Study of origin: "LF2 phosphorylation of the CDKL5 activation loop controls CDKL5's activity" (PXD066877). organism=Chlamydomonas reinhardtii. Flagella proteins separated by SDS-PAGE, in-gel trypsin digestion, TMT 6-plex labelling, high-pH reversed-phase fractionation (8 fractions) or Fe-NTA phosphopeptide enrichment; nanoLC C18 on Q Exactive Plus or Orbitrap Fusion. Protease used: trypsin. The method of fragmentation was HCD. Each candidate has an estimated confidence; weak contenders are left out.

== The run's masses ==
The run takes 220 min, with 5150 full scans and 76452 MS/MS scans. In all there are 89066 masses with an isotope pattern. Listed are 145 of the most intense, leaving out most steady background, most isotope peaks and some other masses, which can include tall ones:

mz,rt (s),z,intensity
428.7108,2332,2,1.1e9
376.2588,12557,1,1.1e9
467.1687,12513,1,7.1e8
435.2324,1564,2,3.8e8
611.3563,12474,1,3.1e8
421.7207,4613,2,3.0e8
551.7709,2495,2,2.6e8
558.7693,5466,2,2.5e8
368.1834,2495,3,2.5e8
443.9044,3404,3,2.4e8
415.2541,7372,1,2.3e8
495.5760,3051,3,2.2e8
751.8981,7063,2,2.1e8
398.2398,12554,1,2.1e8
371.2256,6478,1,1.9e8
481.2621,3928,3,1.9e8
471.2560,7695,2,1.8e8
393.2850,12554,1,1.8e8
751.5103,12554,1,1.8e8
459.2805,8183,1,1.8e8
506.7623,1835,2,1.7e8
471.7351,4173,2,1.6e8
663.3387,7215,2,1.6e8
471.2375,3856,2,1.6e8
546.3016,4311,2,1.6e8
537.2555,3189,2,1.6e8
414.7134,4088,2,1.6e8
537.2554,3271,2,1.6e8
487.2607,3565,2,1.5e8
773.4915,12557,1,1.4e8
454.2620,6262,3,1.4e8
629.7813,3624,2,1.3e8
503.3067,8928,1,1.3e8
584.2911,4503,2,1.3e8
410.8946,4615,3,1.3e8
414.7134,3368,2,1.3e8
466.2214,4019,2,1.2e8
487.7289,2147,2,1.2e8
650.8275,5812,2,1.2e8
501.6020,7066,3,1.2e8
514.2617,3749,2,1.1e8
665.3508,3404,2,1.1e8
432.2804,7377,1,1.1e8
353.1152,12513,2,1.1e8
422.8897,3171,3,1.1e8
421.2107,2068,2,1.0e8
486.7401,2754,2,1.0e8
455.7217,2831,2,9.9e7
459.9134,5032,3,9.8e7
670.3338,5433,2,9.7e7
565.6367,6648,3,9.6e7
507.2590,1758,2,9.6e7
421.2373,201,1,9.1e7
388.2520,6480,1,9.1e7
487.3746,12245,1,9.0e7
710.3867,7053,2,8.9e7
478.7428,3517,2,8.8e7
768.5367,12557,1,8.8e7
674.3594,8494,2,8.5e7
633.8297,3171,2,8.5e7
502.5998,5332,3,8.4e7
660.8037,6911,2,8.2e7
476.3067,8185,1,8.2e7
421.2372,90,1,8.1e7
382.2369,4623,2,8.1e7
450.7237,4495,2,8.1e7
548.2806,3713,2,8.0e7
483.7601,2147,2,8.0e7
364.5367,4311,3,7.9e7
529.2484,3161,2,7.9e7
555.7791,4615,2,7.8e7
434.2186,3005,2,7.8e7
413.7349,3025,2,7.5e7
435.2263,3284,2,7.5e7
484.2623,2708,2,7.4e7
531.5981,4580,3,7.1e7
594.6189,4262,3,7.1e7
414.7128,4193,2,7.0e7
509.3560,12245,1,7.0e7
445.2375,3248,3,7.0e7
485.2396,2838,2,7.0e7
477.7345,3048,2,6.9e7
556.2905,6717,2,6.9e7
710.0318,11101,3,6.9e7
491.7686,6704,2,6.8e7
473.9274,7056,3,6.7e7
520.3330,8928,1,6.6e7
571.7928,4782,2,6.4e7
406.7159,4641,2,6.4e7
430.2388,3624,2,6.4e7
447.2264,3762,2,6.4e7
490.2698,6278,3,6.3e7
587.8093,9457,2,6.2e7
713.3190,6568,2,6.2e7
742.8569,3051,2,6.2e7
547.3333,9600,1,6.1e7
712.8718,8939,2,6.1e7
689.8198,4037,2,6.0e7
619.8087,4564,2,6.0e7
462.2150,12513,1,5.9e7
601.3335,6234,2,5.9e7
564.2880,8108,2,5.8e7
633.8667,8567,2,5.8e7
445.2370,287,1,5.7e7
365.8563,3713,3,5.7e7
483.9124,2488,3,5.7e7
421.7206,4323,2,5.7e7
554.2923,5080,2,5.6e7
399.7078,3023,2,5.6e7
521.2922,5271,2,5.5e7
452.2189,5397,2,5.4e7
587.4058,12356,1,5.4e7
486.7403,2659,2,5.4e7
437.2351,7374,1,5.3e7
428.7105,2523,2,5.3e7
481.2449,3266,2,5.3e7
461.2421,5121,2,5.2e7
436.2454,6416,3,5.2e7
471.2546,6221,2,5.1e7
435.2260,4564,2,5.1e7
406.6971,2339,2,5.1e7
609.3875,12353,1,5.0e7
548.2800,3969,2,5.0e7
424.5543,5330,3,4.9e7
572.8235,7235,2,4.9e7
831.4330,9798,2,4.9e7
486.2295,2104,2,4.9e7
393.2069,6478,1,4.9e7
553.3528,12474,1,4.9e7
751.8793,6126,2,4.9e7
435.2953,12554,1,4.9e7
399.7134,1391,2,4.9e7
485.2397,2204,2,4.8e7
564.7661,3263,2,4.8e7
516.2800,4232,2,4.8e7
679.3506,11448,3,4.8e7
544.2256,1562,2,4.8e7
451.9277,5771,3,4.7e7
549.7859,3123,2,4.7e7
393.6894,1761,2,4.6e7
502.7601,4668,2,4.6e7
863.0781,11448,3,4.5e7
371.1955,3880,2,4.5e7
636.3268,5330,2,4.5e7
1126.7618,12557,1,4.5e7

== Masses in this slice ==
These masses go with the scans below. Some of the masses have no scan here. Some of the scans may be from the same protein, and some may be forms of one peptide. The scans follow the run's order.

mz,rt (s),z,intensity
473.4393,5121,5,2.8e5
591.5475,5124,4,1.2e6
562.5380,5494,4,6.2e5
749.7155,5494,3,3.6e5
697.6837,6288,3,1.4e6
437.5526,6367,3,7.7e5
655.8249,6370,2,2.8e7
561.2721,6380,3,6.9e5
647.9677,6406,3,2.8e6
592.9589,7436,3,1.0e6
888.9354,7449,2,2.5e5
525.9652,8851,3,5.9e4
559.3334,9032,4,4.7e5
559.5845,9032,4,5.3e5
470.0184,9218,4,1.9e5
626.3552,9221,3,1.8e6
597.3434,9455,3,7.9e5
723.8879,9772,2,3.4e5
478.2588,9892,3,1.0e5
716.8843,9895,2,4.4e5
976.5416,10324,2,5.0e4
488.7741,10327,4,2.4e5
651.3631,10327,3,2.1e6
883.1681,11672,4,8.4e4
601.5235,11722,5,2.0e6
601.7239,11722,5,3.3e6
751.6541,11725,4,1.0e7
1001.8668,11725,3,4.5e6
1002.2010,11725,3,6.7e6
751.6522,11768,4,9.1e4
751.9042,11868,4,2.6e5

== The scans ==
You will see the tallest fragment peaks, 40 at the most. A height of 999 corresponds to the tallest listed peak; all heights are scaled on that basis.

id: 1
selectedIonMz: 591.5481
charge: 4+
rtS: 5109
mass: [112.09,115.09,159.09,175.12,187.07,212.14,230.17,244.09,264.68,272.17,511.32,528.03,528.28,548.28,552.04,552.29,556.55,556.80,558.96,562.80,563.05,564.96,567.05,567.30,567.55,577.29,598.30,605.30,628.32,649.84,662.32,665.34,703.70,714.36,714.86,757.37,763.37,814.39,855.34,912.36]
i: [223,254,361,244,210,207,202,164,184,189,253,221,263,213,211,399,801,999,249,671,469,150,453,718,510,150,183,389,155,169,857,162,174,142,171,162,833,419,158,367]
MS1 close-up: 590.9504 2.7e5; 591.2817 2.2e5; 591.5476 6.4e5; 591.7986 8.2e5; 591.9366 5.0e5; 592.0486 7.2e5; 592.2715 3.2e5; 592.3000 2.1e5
Candidates, best first:
1. (tmt)-AARPTSAWGGGGERS(ph)GGARPR - good
Ions assigned:
mz,ion
567.30,prec-H3PO4^4 iso1
567.55,prec-H3PO4^4 iso2
567.05,prec-H3PO4^4
159.09,imm(W)
511.32,b3-NH3
175.12,y1
112.09,imm(R-NH3)
230.17,cleaved tag
272.17,y2
264.68,b3^2
598.30,y13-H3PO4^2
714.86,b13^2 iso1
649.84,b12^2
714.36,b13^2

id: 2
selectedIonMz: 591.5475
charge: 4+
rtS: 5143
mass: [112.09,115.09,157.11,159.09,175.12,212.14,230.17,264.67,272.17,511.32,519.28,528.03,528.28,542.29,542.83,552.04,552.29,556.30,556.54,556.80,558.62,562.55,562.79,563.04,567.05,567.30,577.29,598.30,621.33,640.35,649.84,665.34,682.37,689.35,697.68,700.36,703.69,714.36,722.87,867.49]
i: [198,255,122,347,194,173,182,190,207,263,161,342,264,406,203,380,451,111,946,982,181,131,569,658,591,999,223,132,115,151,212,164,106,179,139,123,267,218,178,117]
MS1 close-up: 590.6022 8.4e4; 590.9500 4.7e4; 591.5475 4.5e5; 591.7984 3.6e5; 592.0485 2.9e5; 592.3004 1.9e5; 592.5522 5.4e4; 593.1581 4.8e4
The same precursor as scan 1. Recurring here: scan 1's b3^2, b12^2, b13^2, y1 and y2.
Candidates, best first:
1. (tmt)-AARPTSAWGGGGERS(ph)GGARPR - good
Ions assigned:
mz,ion
567.30,prec-H3PO4^4 iso1
567.05,prec-H3PO4^4
159.09,imm(W)
511.32,b3-NH3
714.36,b13^2
649.84,b12^2
272.17,y2
112.09,imm(R-NH3)
175.12,y1
264.67,b3^2
230.17,cleaved tag
598.30,y13-H3PO4^2
157.11,y1-H2O
867.49,b7-NH3
621.33,b11^2
682.37,y7-H3PO4

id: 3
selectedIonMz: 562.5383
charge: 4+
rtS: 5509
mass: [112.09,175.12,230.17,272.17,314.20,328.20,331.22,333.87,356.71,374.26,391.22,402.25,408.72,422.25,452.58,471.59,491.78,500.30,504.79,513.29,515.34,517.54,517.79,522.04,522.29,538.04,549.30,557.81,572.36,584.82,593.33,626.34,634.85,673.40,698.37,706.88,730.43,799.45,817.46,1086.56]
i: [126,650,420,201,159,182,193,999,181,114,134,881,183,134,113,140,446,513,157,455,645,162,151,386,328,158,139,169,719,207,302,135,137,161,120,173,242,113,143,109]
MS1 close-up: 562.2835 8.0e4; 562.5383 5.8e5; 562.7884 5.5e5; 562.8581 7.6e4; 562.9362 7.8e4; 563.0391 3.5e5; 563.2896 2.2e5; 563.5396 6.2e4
Candidates, best first:
1. (tmt)-TALGTGSM(ox)ADGNK(tmt)S(ph)ARR - good
Ions assigned:
mz,ion
402.25,b2
572.36,b4
175.12,y1
515.34,b3
500.30,y7-H3PO4^2
230.17,cleaved tag
593.33,y9-H3PO4^2
730.43,b6
331.22,b1
557.81,y8-H3PO4^2
673.40,b5
538.04,prec-H3PO4^4
817.46,b7
112.09,imm(R-NH3)
374.26,a2
799.45,b7-H2O
1086.56,b10-CH4SO

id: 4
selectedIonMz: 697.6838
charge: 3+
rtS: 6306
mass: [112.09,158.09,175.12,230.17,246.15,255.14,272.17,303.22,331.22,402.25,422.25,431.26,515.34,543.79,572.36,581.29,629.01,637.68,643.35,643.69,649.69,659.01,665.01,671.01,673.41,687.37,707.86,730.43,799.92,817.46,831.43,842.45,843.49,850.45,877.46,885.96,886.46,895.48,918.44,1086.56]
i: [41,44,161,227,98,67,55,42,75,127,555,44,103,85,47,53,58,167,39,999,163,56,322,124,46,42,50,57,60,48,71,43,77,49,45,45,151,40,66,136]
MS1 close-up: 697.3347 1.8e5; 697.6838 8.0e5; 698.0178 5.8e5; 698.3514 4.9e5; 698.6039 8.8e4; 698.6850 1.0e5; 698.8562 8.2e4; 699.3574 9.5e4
Against scan 3, this peptide measures about 156.09 Da lighter. The peaks in common include that scan's b1, b2, b3, b4, b5, b6, b7 and y1.
Candidates, best first:
1. (tmt)-TALGTGSM(ox)ADGNK(tmt)S(ph)AR - good
Ions assigned:
mz,ion
422.25,y6-H3PO4^2
230.17,cleaved tag
175.12,y1
1086.56,b10-CH4SO
402.25,b2
515.34,b3
246.15,y2
843.49,y6-H3PO4
331.22,b1
831.43,b13-NH3^2
730.43,b6
817.46,b7
572.36,b4
673.41,b5
158.09,y1-NH3
303.22,a1
112.09,imm(R-NH3)

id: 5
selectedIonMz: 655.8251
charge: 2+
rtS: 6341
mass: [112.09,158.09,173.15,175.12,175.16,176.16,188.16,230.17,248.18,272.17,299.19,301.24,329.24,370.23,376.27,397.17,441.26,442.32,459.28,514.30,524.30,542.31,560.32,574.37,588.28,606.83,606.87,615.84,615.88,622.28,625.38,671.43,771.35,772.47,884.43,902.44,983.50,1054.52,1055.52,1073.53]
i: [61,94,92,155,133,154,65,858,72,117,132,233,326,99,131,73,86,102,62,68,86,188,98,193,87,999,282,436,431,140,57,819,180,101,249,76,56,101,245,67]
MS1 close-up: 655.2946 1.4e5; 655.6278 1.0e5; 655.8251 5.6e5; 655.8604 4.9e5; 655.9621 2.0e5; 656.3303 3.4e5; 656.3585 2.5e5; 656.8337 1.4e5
Candidates, best first:
1. (tmt)-VLGGS(ph)AGGGGGGR - good
Ions assigned:
mz,ion
606.83,prec-H3PO4^2
230.17,cleaved tag
329.24,b1
884.43,y12-H3PO4
301.24,a1
771.35,y11-H3PO4
175.12,y1
442.32,b2
158.09,y1-NH3
588.28,y8
112.09,imm(R-NH3)
625.38,b5-H3PO4

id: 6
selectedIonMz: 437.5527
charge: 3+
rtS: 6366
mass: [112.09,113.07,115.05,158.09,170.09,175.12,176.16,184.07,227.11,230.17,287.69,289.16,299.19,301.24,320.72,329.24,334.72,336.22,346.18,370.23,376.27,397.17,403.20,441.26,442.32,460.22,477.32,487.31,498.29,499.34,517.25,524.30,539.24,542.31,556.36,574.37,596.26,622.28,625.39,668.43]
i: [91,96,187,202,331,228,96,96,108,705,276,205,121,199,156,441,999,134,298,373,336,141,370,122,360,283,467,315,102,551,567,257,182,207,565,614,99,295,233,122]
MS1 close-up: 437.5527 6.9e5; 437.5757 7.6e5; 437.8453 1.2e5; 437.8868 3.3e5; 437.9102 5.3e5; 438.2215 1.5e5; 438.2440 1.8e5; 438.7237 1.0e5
Same neutral mass as scan 5, at another charge and at about the same time. Shared peaks include scan 5's b1, b2 and y1.
Candidates, best first:
1. (tmt)-VLGGS(ph)AGGGGGGR - firm
Ions assigned:
mz,ion
230.17,cleaved tag
517.25,y7
556.36,b4
499.34,b3
329.24,b1
403.20,y5
442.32,b2
346.18,y4
460.22,y6
625.39,b5-H3PO4
175.12,y1
289.16,y3
158.09,y1-NH3
301.24,a1
112.09,imm(R-NH3)

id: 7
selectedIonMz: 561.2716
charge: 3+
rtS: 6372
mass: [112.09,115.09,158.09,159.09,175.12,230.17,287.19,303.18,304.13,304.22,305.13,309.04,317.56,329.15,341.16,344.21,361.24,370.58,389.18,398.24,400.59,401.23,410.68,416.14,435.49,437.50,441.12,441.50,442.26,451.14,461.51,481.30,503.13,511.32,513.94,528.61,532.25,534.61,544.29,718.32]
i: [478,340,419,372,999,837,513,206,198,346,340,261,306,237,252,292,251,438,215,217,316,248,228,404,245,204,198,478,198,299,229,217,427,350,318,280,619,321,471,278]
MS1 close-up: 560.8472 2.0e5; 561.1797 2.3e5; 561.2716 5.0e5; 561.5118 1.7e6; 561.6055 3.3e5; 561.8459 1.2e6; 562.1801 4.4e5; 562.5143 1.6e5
Candidates, best first:
1. (tmt)-AARPTS(ph)AWGGGGER - fair
2. (tmt)-AARPT(ph)SAWGGGGER - speculative
Ions assigned (best match):
mz,ion
175.12,y1
230.17,cleaved tag
532.25,y6
112.09,imm(R-NH3)
158.09,y1-NH3
159.09,imm(W)
511.32,b3-NH3
528.61,prec-H3PO4^3
718.32,y7
398.24,b6-H3PO4^2

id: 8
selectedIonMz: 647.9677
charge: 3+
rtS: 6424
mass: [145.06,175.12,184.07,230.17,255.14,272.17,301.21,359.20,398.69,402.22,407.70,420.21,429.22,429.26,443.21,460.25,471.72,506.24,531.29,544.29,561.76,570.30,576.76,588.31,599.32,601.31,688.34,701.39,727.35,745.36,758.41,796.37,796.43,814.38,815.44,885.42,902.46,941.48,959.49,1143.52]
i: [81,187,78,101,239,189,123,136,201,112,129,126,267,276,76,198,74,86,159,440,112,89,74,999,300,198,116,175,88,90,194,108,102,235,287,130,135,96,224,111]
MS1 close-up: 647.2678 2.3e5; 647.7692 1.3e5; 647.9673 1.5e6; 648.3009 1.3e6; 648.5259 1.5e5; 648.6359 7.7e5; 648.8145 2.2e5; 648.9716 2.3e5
Candidates, best first: none found

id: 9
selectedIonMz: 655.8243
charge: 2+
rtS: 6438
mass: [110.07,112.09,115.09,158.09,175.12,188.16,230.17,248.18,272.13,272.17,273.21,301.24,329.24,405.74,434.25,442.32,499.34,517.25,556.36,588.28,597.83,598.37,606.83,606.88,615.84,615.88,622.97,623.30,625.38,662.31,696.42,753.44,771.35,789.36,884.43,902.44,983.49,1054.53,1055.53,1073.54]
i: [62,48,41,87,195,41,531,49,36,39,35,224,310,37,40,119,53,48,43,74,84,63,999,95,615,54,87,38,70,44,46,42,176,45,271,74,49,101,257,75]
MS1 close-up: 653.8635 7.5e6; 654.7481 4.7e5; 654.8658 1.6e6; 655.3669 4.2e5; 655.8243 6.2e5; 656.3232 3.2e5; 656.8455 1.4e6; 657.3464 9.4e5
The same precursor as scan 5, but 2 min later. The peaks in common include that scan's b1, b2, y1 and y8.
Candidates, best first:
1. (tmt)-VLGGS(ph)AGGGGGGR - firm
Ions assigned:
mz,ion
606.83,prec-H3PO4^2
230.17,cleaved tag
329.24,b1
884.43,y12-H3PO4
301.24,a1
175.12,y1
771.35,y11-H3PO4
442.32,b2
158.09,y1-NH3
588.28,y8
625.38,b5-H3PO4
499.34,b3
112.09,imm(R-NH3)
517.25,y7
696.42,b6-H3PO4
556.36,b4
753.44,b7-H3PO4
272.13,y3-NH3

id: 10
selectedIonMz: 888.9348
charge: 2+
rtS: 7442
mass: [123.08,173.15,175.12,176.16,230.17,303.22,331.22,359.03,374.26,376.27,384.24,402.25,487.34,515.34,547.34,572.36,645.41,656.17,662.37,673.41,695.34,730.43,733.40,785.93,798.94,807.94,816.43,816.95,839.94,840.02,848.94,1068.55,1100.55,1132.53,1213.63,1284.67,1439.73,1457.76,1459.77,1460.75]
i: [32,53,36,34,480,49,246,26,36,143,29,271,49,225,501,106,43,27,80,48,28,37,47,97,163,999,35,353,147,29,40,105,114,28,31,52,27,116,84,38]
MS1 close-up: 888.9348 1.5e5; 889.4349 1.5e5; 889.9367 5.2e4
Compared with scan 4, this peptide measures about 314.17 Da lighter. The peaks in common include that scan's b1, b2, b3, b4, b5 and b6.
Candidates, best first:
1. (tmt)-TALGTGS(ph)M(ox)ADGNK(tmt) - firm
Ions assigned:
mz,ion
547.34,y3
230.17,cleaved tag
402.25,b2
331.22,b1
515.34,b3
839.94,prec-H3PO4^2
376.27,y1
572.36,b4
662.37,y4
487.34,a3
303.22,a1
673.41,b5
733.40,y5
645.41,a5
730.43,b6
374.26,a2
816.43,y6-CH4SO
384.24,b2-H2O

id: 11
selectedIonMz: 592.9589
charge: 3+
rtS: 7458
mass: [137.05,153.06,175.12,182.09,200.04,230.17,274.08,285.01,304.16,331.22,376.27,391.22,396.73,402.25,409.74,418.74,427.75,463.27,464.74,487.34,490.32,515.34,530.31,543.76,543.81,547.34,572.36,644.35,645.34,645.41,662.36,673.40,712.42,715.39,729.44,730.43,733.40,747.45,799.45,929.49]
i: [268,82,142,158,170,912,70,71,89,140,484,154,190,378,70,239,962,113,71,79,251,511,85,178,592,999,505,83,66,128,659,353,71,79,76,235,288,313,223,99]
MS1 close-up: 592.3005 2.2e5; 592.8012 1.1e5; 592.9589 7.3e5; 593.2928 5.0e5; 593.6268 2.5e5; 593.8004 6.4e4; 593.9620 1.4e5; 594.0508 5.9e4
The same neutral mass as scan 10, at another charge and at about the same time. The peaks in common include scan 10's b3, b4, b5, b6, y1, y3, y4 and y5.
Candidates, best first:
1. (tmt)-TALGTGS(ph)M(ox)ADGNK(tmt) - firm
Ions assigned:
mz,ion
547.34,y3
230.17,cleaved tag
662.36,y4
515.34,b3
572.36,b4
376.27,y1
402.25,b2
673.40,b5
733.40,y5
490.32,y2
730.43,b6
799.45,b7-H3PO4
331.22,b1
645.41,a5
530.31,y3-NH3
644.35,y4-H2O
487.34,a3
715.39,y5-H2O
712.42,b6-H2O
645.34,y4-NH3

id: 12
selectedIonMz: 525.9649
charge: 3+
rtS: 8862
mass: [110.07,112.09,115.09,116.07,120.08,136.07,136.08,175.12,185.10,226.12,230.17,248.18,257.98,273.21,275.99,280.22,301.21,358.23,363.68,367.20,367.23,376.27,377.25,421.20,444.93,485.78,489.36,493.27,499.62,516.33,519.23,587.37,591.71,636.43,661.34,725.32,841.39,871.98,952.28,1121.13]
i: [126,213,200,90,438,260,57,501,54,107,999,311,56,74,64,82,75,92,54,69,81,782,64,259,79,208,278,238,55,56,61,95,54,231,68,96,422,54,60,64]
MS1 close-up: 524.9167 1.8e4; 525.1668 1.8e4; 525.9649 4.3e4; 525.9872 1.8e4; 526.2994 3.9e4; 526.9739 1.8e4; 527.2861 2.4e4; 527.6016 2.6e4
Candidates, best first:
1. (tmt)-HTEEDVFLK(tmt) - firm
Ions assigned:
mz,ion
230.17,cleaved tag
376.27,y1
120.08,imm(F)
841.39,b5
489.36,y2
421.20,b5^2
636.43,y3
110.07,imm(H)
367.23,b1
363.68,b4^2

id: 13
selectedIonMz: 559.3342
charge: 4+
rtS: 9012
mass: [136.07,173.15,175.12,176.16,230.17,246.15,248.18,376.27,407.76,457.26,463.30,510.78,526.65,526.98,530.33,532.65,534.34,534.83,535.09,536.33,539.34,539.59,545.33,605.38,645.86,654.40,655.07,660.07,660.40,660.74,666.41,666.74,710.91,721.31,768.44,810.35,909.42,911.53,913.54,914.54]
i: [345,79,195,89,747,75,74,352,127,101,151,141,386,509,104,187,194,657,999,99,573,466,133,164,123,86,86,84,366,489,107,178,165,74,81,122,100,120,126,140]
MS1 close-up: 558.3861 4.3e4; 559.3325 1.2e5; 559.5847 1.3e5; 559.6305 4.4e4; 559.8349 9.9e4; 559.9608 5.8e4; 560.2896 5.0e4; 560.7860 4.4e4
Candidates, best first:
1. (tmt)-S(ph)K(tmt)ASFSQNLK(tmt)K(tmt) - tentative
2. (tmt)-SK(tmt)AS(ph)FSQNLK(tmt)K(tmt) - tentative
Ions assigned (best match):
mz,ion
535.09,prec-H3PO4^4 iso1
230.17,cleaved tag
534.83,prec-H3PO4^4
376.27,y1
407.76,b4-H3PO4^2
645.86,b8-H3PO4^2

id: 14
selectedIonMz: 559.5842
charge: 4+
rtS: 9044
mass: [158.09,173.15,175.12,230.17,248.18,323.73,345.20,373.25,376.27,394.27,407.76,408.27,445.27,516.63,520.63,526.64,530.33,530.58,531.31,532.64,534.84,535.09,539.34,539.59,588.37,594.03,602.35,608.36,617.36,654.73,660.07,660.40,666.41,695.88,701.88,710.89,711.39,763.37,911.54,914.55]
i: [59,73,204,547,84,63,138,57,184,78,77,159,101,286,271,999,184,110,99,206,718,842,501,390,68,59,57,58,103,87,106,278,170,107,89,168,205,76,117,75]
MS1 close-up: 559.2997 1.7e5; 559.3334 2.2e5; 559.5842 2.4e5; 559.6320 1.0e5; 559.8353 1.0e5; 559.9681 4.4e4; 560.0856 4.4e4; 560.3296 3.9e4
Candidates, best first: unidentified

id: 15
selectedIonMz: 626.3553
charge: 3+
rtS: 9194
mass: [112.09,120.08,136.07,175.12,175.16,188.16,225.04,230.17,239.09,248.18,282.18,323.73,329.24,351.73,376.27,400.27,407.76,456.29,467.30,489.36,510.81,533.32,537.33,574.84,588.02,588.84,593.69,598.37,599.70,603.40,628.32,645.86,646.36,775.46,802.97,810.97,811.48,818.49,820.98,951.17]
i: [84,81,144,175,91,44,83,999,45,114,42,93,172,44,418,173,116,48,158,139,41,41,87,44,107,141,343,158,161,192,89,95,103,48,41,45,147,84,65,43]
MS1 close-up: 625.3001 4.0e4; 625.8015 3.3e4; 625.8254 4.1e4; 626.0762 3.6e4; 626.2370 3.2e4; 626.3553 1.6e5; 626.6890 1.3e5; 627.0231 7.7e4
Candidates, best first:
1. (tmt)-SK(tmt)AS(ph)FSQNLK(tmt) - tentative
2. (tmt)-S(ph)K(tmt)ASFSQNLK(tmt) - tentative
Ions assigned (best match):
mz,ion
230.17,cleaved tag
376.27,y1
593.69,prec-H3PO4^3
603.40,y3
588.84,b7-H3PO4^2
489.36,y2
407.76,b4-H3PO4^2
646.36,b8-H3PO4^2 iso1
645.86,b8-H3PO4^2
818.49,y5
120.08,imm(F)

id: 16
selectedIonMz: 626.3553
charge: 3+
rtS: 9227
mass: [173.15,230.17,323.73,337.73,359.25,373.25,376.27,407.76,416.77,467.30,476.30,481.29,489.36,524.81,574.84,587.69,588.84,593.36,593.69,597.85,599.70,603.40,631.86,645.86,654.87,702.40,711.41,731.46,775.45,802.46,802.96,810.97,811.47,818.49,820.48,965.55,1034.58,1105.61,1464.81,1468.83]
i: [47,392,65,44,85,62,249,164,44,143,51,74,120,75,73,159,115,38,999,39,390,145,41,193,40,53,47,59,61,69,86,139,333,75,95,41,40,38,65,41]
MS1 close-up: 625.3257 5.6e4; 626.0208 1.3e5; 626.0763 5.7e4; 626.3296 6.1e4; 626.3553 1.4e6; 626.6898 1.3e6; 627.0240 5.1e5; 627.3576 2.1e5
Candidates, best first:
1. (tmt)-SK(tmt)AS(ph)FSQNLK(tmt) - firm
Ions assigned:
mz,ion
593.69,prec-H3PO4^3
230.17,cleaved tag
376.27,y1
645.86,b8-H3PO4^2
407.76,b4-H3PO4^2
603.40,y3
489.36,y2
588.84,b7-H3PO4^2
524.81,b6-H3PO4^2
818.49,y5
481.29,b5-H3PO4^2
373.25,b3^2
731.46,y4
702.40,b9-H3PO4^2
337.73,b2^2
965.55,y6
1034.58,y7-H3PO4
1105.61,y8-H3PO4

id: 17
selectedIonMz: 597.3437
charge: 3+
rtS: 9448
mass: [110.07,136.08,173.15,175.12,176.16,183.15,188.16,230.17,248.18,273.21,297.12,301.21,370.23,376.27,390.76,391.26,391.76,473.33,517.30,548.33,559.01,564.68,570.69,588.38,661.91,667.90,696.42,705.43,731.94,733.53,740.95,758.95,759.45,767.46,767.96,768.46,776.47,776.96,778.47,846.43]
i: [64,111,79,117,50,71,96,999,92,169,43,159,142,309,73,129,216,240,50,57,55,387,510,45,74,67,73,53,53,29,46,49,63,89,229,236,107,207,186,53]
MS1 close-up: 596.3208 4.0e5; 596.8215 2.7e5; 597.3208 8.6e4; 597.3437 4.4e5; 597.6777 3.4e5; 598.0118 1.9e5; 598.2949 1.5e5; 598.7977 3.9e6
Candidates, best first:
1. (tmt)-AS(ph)FSQNLK(tmt)K(tmt) - firm
Ions assigned:
mz,ion
230.17,cleaved tag
564.68,prec-H3PO4^3
376.27,y1
273.21,a1
301.21,b1
370.23,b2-H3PO4
661.91,y7^2
696.42,y8-H3PO4^2
846.43,b6-H3PO4
517.30,b3-H3PO4
588.38,y6^2
733.53,y2

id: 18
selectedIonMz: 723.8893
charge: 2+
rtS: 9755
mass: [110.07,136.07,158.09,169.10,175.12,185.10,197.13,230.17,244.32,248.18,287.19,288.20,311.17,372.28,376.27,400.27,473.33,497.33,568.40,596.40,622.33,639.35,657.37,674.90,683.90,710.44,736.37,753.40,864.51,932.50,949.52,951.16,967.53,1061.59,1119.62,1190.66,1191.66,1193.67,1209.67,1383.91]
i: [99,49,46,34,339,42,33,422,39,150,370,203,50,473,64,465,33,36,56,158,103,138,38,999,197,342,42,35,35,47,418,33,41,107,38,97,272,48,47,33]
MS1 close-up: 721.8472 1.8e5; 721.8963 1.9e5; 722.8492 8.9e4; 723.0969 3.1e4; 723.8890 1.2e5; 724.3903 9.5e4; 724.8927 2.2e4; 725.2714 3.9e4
Candidates, best first:
1. (tmt)-GLPVNPGGGT(ph)LR - firm
Ions assigned:
mz,ion
674.90,prec-H3PO4^2
372.28,a2
400.27,b2
230.17,cleaved tag
949.52,y10-H3PO4
287.19,b1
710.44,b5
175.12,y1
288.20,y2
596.40,b4
639.35,y7-H3PO4
1061.59,b10-H3PO4
568.40,a4
311.17,int. PVN
158.09,y1-NH3
497.33,b3
753.40,y8-H3PO4
864.51,b7
197.13,int. PV

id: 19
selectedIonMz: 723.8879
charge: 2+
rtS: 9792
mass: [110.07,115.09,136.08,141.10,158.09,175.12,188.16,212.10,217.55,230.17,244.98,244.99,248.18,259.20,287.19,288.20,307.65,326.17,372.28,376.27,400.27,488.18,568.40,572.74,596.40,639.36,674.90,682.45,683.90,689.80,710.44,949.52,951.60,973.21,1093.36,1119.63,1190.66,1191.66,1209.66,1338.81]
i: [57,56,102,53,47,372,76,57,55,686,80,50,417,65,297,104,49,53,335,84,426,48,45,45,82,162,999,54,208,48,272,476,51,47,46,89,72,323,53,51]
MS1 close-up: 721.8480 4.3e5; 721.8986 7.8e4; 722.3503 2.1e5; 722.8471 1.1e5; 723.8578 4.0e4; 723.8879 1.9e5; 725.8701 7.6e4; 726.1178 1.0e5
The same precursor as scan 18. Recurring here: scan 18's b1, b2, b4, b5, y1 and y2.
Candidates, best first:
1. (tmt)-GLPVNPGGGT(ph)LR - firm
Ions assigned:
mz,ion
674.90,prec-H3PO4^2
230.17,cleaved tag
949.52,y10-H3PO4
400.27,b2
175.12,y1
372.28,a2
287.19,b1
710.44,b5
639.36,y7-H3PO4
288.20,y2
596.40,b4
259.20,a1
212.10,int. NP
682.45,a5
158.09,y1-NH3
568.40,a4

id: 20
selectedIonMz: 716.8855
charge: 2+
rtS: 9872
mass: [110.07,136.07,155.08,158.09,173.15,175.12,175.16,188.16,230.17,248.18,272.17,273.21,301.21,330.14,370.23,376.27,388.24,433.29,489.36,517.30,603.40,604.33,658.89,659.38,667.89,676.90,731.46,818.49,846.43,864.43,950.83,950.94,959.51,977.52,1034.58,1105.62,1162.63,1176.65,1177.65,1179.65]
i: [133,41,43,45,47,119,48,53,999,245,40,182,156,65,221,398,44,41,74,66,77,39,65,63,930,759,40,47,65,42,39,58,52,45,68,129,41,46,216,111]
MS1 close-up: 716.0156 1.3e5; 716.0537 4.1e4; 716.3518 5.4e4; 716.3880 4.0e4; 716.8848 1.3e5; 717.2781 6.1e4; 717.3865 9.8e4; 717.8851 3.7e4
Compared with scan 16, the neutral mass is about 444.29 Da lighter. Shared peaks include that scan's y1, y2, y3, y4 and y5.
Candidates, best first:
1. (tmt)-AS(ph)FSQNLK(tmt) - good
2. (tmt)-ASFS(ph)QNLK(tmt) - speculative
Ions assigned (best match):
mz,ion
230.17,cleaved tag
667.89,prec-H3PO4^2
376.27,y1
370.23,b2-H3PO4
273.21,a1
301.21,b1
603.40,y3
489.36,y2
1034.58,y7-H3PO4
517.30,b3-H3PO4
846.43,b6-H3PO4
959.51,b7-H3PO4
818.49,y5
731.46,y4
604.33,b4-H3PO4

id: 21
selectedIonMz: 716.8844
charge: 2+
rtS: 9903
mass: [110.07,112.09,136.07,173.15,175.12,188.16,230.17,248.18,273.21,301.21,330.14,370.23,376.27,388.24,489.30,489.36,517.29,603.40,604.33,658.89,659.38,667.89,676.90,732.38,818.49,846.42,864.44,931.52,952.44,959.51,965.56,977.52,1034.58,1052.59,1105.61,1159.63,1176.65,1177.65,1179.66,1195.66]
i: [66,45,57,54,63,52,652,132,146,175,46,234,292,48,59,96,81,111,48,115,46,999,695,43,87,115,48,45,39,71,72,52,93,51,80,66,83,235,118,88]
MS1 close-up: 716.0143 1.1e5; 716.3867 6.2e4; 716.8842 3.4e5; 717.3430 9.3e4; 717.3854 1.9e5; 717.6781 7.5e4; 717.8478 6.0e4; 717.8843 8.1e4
The same precursor as scan 20. Recurring here: that scan's b1, y1, y2, y3 and y5.
Candidates, best first:
1. (tmt)-AS(ph)FSQNLK(tmt) - firm
Ions assigned:
mz,ion
667.89,prec-H3PO4^2
230.17,cleaved tag
376.27,y1
370.23,b2-H3PO4
301.21,b1
273.21,a1
846.42,b6-H3PO4
603.40,y3
489.36,y2
1034.58,y7-H3PO4
818.49,y5
517.29,b3-H3PO4
965.56,y6
959.51,b7-H3PO4
604.33,b4-H3PO4
330.14,int. SQN
732.38,b5-H3PO4

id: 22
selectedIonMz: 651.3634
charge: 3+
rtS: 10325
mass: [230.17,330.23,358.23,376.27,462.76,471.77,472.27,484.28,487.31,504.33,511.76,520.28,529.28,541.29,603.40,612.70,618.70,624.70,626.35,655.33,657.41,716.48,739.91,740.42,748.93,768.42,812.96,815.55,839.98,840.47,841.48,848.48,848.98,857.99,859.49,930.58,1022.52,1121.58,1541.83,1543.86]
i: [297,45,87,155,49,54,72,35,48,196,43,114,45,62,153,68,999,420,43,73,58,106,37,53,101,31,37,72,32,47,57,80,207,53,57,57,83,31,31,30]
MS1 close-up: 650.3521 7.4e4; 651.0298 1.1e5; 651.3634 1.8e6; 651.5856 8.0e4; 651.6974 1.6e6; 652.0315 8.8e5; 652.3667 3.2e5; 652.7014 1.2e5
Candidates, best first:
1. (tmt)-QNS(ph)NLRDVLVQK(tmt) - firm
Ions assigned:
mz,ion
618.70,prec-H3PO4^3
230.17,cleaved tag
504.33,y2
376.27,y1
603.40,y3
520.28,b7-H3PO4^2
716.48,y4
358.23,b1
655.33,b4-H3PO4
815.55,y5
472.27,b2
541.29,b3-H3PO4
657.41,y9^2
930.58,y6
740.42,b11-H3PO4^2 iso1
462.76,b6-H3PO4^2
487.31,y2-NH3
330.23,a1
626.35,b9-H3PO4^2
739.91,b11-H3PO4^2
484.28,int. LRDV
768.42,b5-H3PO4

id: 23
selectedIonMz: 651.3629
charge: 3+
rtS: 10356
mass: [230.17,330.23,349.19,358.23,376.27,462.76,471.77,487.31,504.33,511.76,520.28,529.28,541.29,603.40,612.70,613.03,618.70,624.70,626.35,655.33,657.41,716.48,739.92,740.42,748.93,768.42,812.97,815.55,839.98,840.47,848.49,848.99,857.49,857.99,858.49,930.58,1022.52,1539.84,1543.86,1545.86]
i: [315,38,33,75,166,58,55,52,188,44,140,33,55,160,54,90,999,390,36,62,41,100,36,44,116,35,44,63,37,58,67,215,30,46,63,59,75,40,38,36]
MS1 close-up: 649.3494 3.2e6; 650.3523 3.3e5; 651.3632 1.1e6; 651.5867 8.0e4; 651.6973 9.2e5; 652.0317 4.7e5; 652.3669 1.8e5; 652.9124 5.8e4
Same precursor as scan 22. Recurring here: that scan's b1, y1, y2, y3, y4, y5, y6 and y9^2.
Candidates, best first:
1. (tmt)-QNS(ph)NLRDVLVQK(tmt) - firm
Ions assigned:
mz,ion
618.70,prec-H3PO4^3
230.17,cleaved tag
504.33,y2
376.27,y1
603.40,y3
520.28,b7-H3PO4^2
716.48,y4
358.23,b1
815.55,y5
655.33,b4-H3PO4
930.58,y6
462.76,b6-H3PO4^2
541.29,b3-H3PO4
487.31,y2-NH3
740.42,b11-H3PO4^2 iso1
657.41,y9^2
330.23,a1
739.92,b11-H3PO4^2
626.35,b9-H3PO4^2
768.42,b5-H3PO4

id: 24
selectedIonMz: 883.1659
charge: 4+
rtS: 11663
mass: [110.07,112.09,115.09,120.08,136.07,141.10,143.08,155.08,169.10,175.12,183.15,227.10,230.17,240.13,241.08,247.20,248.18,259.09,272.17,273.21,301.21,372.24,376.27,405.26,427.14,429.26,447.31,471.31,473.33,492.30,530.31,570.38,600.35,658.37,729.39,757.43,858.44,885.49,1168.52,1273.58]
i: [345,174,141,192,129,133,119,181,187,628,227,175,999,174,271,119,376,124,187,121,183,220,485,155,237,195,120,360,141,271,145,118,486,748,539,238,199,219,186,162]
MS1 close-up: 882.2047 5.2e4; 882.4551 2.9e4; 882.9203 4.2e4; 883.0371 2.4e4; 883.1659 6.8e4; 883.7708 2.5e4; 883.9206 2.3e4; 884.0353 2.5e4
Candidates, best first:
1. (tmt)-AGATQVQPLAGADDFFGRPDMMAGNS(ph)VTHTR via the M+2 peak - speculative
2. (tmt)-AGATQVQPLAGADDFFGRPDMMAGNSVT(ph)HTR via the M+2 peak - speculative
3. (tmt)-AGATQVQPLAGADDFFGRPDMMAGNSVTHT(ph)R via the M+2 peak - speculative
Ions assigned (best match):
mz,ion
230.17,cleaved tag
658.37,b5
175.12,y1
110.07,imm(H)
757.43,b6
885.49,b7
429.26,b3
120.08,imm(F)
301.21,b1
112.09,imm(R-NH3)
530.31,b4
273.21,a1

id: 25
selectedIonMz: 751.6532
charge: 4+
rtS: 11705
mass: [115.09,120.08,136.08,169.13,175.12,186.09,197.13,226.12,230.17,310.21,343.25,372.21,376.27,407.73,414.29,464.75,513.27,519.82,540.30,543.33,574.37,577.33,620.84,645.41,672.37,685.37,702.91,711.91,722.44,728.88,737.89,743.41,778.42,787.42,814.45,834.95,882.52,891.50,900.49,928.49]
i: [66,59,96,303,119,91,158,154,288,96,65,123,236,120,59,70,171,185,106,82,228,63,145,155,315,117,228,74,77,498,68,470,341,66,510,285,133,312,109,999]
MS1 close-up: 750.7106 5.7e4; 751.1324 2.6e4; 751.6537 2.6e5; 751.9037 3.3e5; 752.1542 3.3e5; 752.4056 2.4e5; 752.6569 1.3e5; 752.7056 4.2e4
Candidates, best first:
1. (tmt)-LAEEAANPVLLVSESDRPGT(ph)APTK(tmt) - firm
Ions assigned:
mz,ion
928.49,b7
814.45,b6
728.88,y12-H3PO4^2
743.41,b5
778.42,y13-H3PO4^2
672.37,b4
891.50,y15-H3PO4^2
169.13,int. PV-CO
230.17,cleaved tag
834.95,y14-H3PO4^2
376.27,y1
574.37,y3
519.82,y8-H3PO4^2
197.13,int. PV
645.41,y4
620.84,y10-H3PO4^2
882.52,y7-H3PO4
685.37,y11-H3PO4^2
900.49,a7
310.21,int. PVL
186.09,int. AN
543.33,b3
343.25,b1
577.33,y9-H3PO4^2
414.29,b2

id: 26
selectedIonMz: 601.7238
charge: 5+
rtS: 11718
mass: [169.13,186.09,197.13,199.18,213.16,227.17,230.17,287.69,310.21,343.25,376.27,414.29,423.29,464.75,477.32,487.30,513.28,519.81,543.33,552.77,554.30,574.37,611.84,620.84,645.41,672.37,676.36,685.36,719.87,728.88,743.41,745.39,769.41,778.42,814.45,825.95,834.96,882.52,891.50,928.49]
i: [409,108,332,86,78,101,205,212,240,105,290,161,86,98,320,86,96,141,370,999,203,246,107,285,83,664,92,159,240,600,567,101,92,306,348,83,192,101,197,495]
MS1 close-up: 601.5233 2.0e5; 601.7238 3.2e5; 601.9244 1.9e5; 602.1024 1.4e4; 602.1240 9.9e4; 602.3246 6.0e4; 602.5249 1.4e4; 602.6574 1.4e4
Candidates, best first:
1. (tmt)-LAEEAANPVLLVSESDRPGT(ph)APTK(tmt) via the M+1 peak - good
2. (tmt)-LAEEAANPVLLVSES(ph)DRPGTAPTK(tmt) via the M+1 peak - speculative
Ions assigned (best match):
mz,ion
672.37,b4
728.88,y12-H3PO4^2
743.41,b5
928.49,b7
169.13,int. PV-CO
543.33,b3
814.45,b6
197.13,int. PV
477.32,y2
778.42,y13-H3PO4^2
376.27,y1
620.84,y10-H3PO4^2
574.37,y3
310.21,int. PVL
287.69,y3^2
230.17,cleaved tag
891.50,y15-H3PO4^2
834.96,y14-H3PO4^2
414.29,b2
685.36,y11-H3PO4^2
519.81,y8-H3PO4^2
186.09,int. AN
343.25,b1
227.17,int. LL
882.52,y7-H3PO4
423.29,int. PVLL
199.18,int. LL-CO
645.41,y4
213.16,int. VL

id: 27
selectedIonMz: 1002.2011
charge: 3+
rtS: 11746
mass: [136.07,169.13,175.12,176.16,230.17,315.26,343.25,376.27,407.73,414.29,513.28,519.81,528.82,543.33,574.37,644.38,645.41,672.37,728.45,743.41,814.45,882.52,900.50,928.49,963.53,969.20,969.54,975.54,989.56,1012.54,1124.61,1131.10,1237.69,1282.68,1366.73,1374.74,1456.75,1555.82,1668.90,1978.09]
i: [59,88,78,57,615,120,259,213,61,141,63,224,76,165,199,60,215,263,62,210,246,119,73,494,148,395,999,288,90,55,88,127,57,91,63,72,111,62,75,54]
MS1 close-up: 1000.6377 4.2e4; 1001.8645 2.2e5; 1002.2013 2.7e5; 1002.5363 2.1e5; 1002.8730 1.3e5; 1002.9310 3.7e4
Candidates, best first:
1. (tmt)-LAEEAANPVLLVSESDRPGT(ph)APTK(tmt) via the M+1 peak - firm
Ions assigned:
mz,ion
969.54,prec-H3PO4^3 iso1
230.17,cleaved tag
928.49,b7
969.20,prec-H3PO4^3
672.37,b4
343.25,b1
814.45,b6
519.81,y8-H3PO4^2
645.41,y4
376.27,y1
743.41,b5
574.37,y3
543.33,b3
414.29,b2
315.26,a1
882.52,y7-H3PO4
1456.75,y12-H3PO4
989.56,y17-H3PO4^2
1124.61,b9
1668.90,y14-H3PO4
900.50,a7
1555.82,y13-H3PO4
728.45,y5-H3PO4
644.38,a4
1237.69,b10
1012.54,b17^2

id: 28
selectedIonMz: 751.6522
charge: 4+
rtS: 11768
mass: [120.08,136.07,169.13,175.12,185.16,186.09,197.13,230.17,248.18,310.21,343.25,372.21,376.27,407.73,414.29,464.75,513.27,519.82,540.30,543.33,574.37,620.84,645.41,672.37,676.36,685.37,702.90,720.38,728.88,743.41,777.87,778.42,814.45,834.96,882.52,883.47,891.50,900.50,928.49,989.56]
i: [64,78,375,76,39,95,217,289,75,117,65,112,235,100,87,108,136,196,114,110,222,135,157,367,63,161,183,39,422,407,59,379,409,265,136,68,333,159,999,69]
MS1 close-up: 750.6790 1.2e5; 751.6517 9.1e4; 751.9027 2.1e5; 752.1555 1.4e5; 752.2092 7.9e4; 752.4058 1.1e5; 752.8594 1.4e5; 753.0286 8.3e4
The same precursor as scan 25. Recurring here: that scan's b3, b4, b5, b6, b7, y1, y3 and y4.
Candidates, best first:
1. (tmt)-LAEEAANPVLLVSESDRPGT(ph)APTK(tmt) - good
Ions assigned:
mz,ion
928.49,b7
728.88,y12-H3PO4^2
814.45,b6
743.41,b5
778.42,y13-H3PO4^2
169.13,int. PV-CO
672.37,b4
891.50,y15-H3PO4^2
230.17,cleaved tag
834.96,y14-H3PO4^2
376.27,y1
574.37,y3
197.13,int. PV
519.82,y8-H3PO4^2
685.37,y11-H3PO4^2
900.50,a7
645.41,y4
882.52,y7-H3PO4
620.84,y10-H3PO4^2
310.21,int. PVL
543.33,b3
186.09,int. AN
414.29,b2
989.56,y17-H3PO4^2
343.25,b1
777.87,y12^2

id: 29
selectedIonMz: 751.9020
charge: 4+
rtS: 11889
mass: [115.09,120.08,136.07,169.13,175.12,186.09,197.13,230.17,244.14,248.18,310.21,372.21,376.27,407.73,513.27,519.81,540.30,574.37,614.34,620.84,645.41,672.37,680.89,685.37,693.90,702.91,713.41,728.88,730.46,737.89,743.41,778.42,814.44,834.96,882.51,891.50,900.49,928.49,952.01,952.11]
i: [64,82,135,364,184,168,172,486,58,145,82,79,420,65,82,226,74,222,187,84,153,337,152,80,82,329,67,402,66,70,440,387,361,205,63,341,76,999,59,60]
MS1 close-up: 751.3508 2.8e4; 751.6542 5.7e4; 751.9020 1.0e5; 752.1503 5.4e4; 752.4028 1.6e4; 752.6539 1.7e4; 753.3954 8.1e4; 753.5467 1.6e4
Candidates, best first:
1. (tmt)-LAEEAANPVLLVSESDRPGT(ph)APTK(tmt) via the M+1 peak - good
2. (tmt)-LAEEAANPVLLVSES(ph)DRPGTAPTK(tmt) via the M+1 peak - speculative
Ions assigned (best match):
mz,ion
928.49,b7
230.17,cleaved tag
743.41,b5
376.27,y1
728.88,y12-H3PO4^2
778.42,y13-H3PO4^2
169.13,int. PV-CO
814.44,b6
891.50,y15-H3PO4^2
672.37,b4
519.81,y8-H3PO4^2
574.37,y3
834.96,y14-H3PO4^2
197.13,int. PV
186.09,int. AN
645.41,y4
620.84,y10-H3PO4^2
310.21,int. PVL
685.37,y11-H3PO4^2
900.49,a7
882.51,y7-H3PO4

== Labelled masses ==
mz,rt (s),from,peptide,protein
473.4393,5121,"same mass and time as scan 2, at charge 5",(tmt)-AARPTSAWGGGGERS(ph)GGARPR,Ion transport domain-containing protein (A0A2K3DA34)
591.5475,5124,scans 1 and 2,(tmt)-AARPTSAWGGGGERS(ph)GGARPR,Ion transport domain-containing protein (A0A2K3DA34)
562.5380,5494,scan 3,(tmt)-TALGTGSM(ox)ADGNK(tmt)S(ph)ARR,Ion transport domain-containing protein (A0A2K3DA34)
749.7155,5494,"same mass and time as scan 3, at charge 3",(tmt)-TALGTGSM(ox)ADGNK(tmt)S(ph)ARR,Ion transport domain-containing protein (A0A2K3DA34)
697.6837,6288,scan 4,(tmt)-TALGTGSM(ox)ADGNK(tmt)S(ph)AR,Ion transport domain-containing protein (A0A2K3DA34)
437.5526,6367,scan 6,(tmt)-VLGGS(ph)AGGGGGGR,RNA polymerase III subunit RPC82-related helix-turn-helix domain-containing protein (A0A2K3D8D9)
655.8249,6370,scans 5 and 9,(tmt)-VLGGS(ph)AGGGGGGR,RNA polymerase III subunit RPC82-related helix-turn-helix domain-containing protein (A0A2K3D8D9)
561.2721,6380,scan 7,(tmt)-AARPTS(ph)AWGGGGER (site uncertain),Ion transport domain-containing protein (A0A2K3DA34)
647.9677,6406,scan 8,no label,-
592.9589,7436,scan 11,(tmt)-TALGTGS(ph)M(ox)ADGNK(tmt),Ion transport domain-containing protein (A0A2K3DA34)
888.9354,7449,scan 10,(tmt)-TALGTGS(ph)M(ox)ADGNK(tmt),Ion transport domain-containing protein (A0A2K3DA34)
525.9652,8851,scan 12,(tmt)-HTEEDVFLK(tmt),Ion transport domain-containing protein (A0A2K3DA34)
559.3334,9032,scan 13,(tmt)-S(ph)K(tmt)ASFSQNLK(tmt)K(tmt) (site uncertain),Ion transport domain-containing protein (A0A2K3DA34)
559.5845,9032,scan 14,no label,-
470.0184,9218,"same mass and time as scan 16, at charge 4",(tmt)-SK(tmt)AS(ph)FSQNLK(tmt),Ion transport domain-containing protein (A0A2K3DA34)
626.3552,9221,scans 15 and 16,(tmt)-SK(tmt)AS(ph)FSQNLK(tmt),Ion transport domain-containing protein (A0A2K3DA34)
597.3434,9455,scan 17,(tmt)-AS(ph)FSQNLK(tmt)K(tmt),Ion transport domain-containing protein (A0A2K3DA34)
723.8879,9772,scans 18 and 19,(tmt)-GLPVNPGGGT(ph)LR,RNA polymerase III subunit RPC82-related helix-turn-helix domain-containing protein (A0A2K3D8D9)
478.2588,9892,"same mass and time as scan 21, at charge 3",(tmt)-AS(ph)FSQNLK(tmt),Ion transport domain-containing protein (A0A2K3DA34)
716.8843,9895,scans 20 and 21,(tmt)-AS(ph)FSQNLK(tmt),Ion transport domain-containing protein (A0A2K3DA34)
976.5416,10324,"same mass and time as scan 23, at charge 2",(tmt)-QNS(ph)NLRDVLVQK(tmt),Ion transport domain-containing protein (A0A2K3DA34)
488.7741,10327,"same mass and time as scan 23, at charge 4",(tmt)-QNS(ph)NLRDVLVQK(tmt),Ion transport domain-containing protein (A0A2K3DA34)
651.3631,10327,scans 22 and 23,(tmt)-QNS(ph)NLRDVLVQK(tmt),Ion transport domain-containing protein (A0A2K3DA34)
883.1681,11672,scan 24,(tmt)-AGATQVQPLAGADDFFGRPDMMAGNS(ph)VTHTR via the M+2 peak (only a guess),"Ion transport domain-containing protein (A0A2K3DA34), if the peptide is right"
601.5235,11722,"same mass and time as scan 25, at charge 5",(tmt)-LAEEAANPVLLVSESDRPGT(ph)APTK(tmt),RNA polymerase III subunit RPC82-related helix-turn-helix domain-containing protein (A0A2K3D8D9)
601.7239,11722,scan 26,(tmt)-LAEEAANPVLLVSESDRPGT(ph)APTK(tmt) via the M+1 peak (site uncertain),RNA polymerase III subunit RPC82-related helix-turn-helix domain-containing protein (A0A2K3D8D9)
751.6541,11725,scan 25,(tmt)-LAEEAANPVLLVSESDRPGT(ph)APTK(tmt),RNA polymerase III subunit RPC82-related helix-turn-helix domain-containing protein (A0A2K3D8D9)
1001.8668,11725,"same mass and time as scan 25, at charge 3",(tmt)-LAEEAANPVLLVSESDRPGT(ph)APTK(tmt),RNA polymerase III subunit RPC82-related helix-turn-helix domain-containing protein (A0A2K3D8D9)
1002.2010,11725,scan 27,(tmt)-LAEEAANPVLLVSESDRPGT(ph)APTK(tmt) via the M+1 peak,RNA polymerase III subunit RPC82-related helix-turn-helix domain-containing protein (A0A2K3D8D9)
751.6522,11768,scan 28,(tmt)-LAEEAANPVLLVSESDRPGT(ph)APTK(tmt),RNA polymerase III subunit RPC82-related helix-turn-helix domain-containing protein (A0A2K3D8D9)
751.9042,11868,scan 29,(tmt)-LAEEAANPVLLVSESDRPGT(ph)APTK(tmt) via the M+1 peak (site uncertain),RNA polymerase III subunit RPC82-related helix-turn-helix domain-containing protein (A0A2K3D8D9)

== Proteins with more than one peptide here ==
- Scans 1, 2, 3, 4, 7, 10, 11, 12, 13, 15, 16, 17, 20, 21, 22 and 23: 11 peptides of Ion transport domain-containing protein (CHLRE_10g434600v5, A0A2K3DA34). These scans cover residues 1129-1166, 1189-1211 and 1646-1654 of its 1857 residues. Scan 24 may belong here too.
- Scans 5, 6, 9, 18, 19, 25, 26, 27, 28 and 29: 3 peptides of RNA polymerase III subunit RPC82-related helix-turn-helix domain-containing protein (CHLRE_11g476376v5, A0A2K3D8D9). These scans cover residues 369-380, 481-493 and 665-688 of its 1023 residues.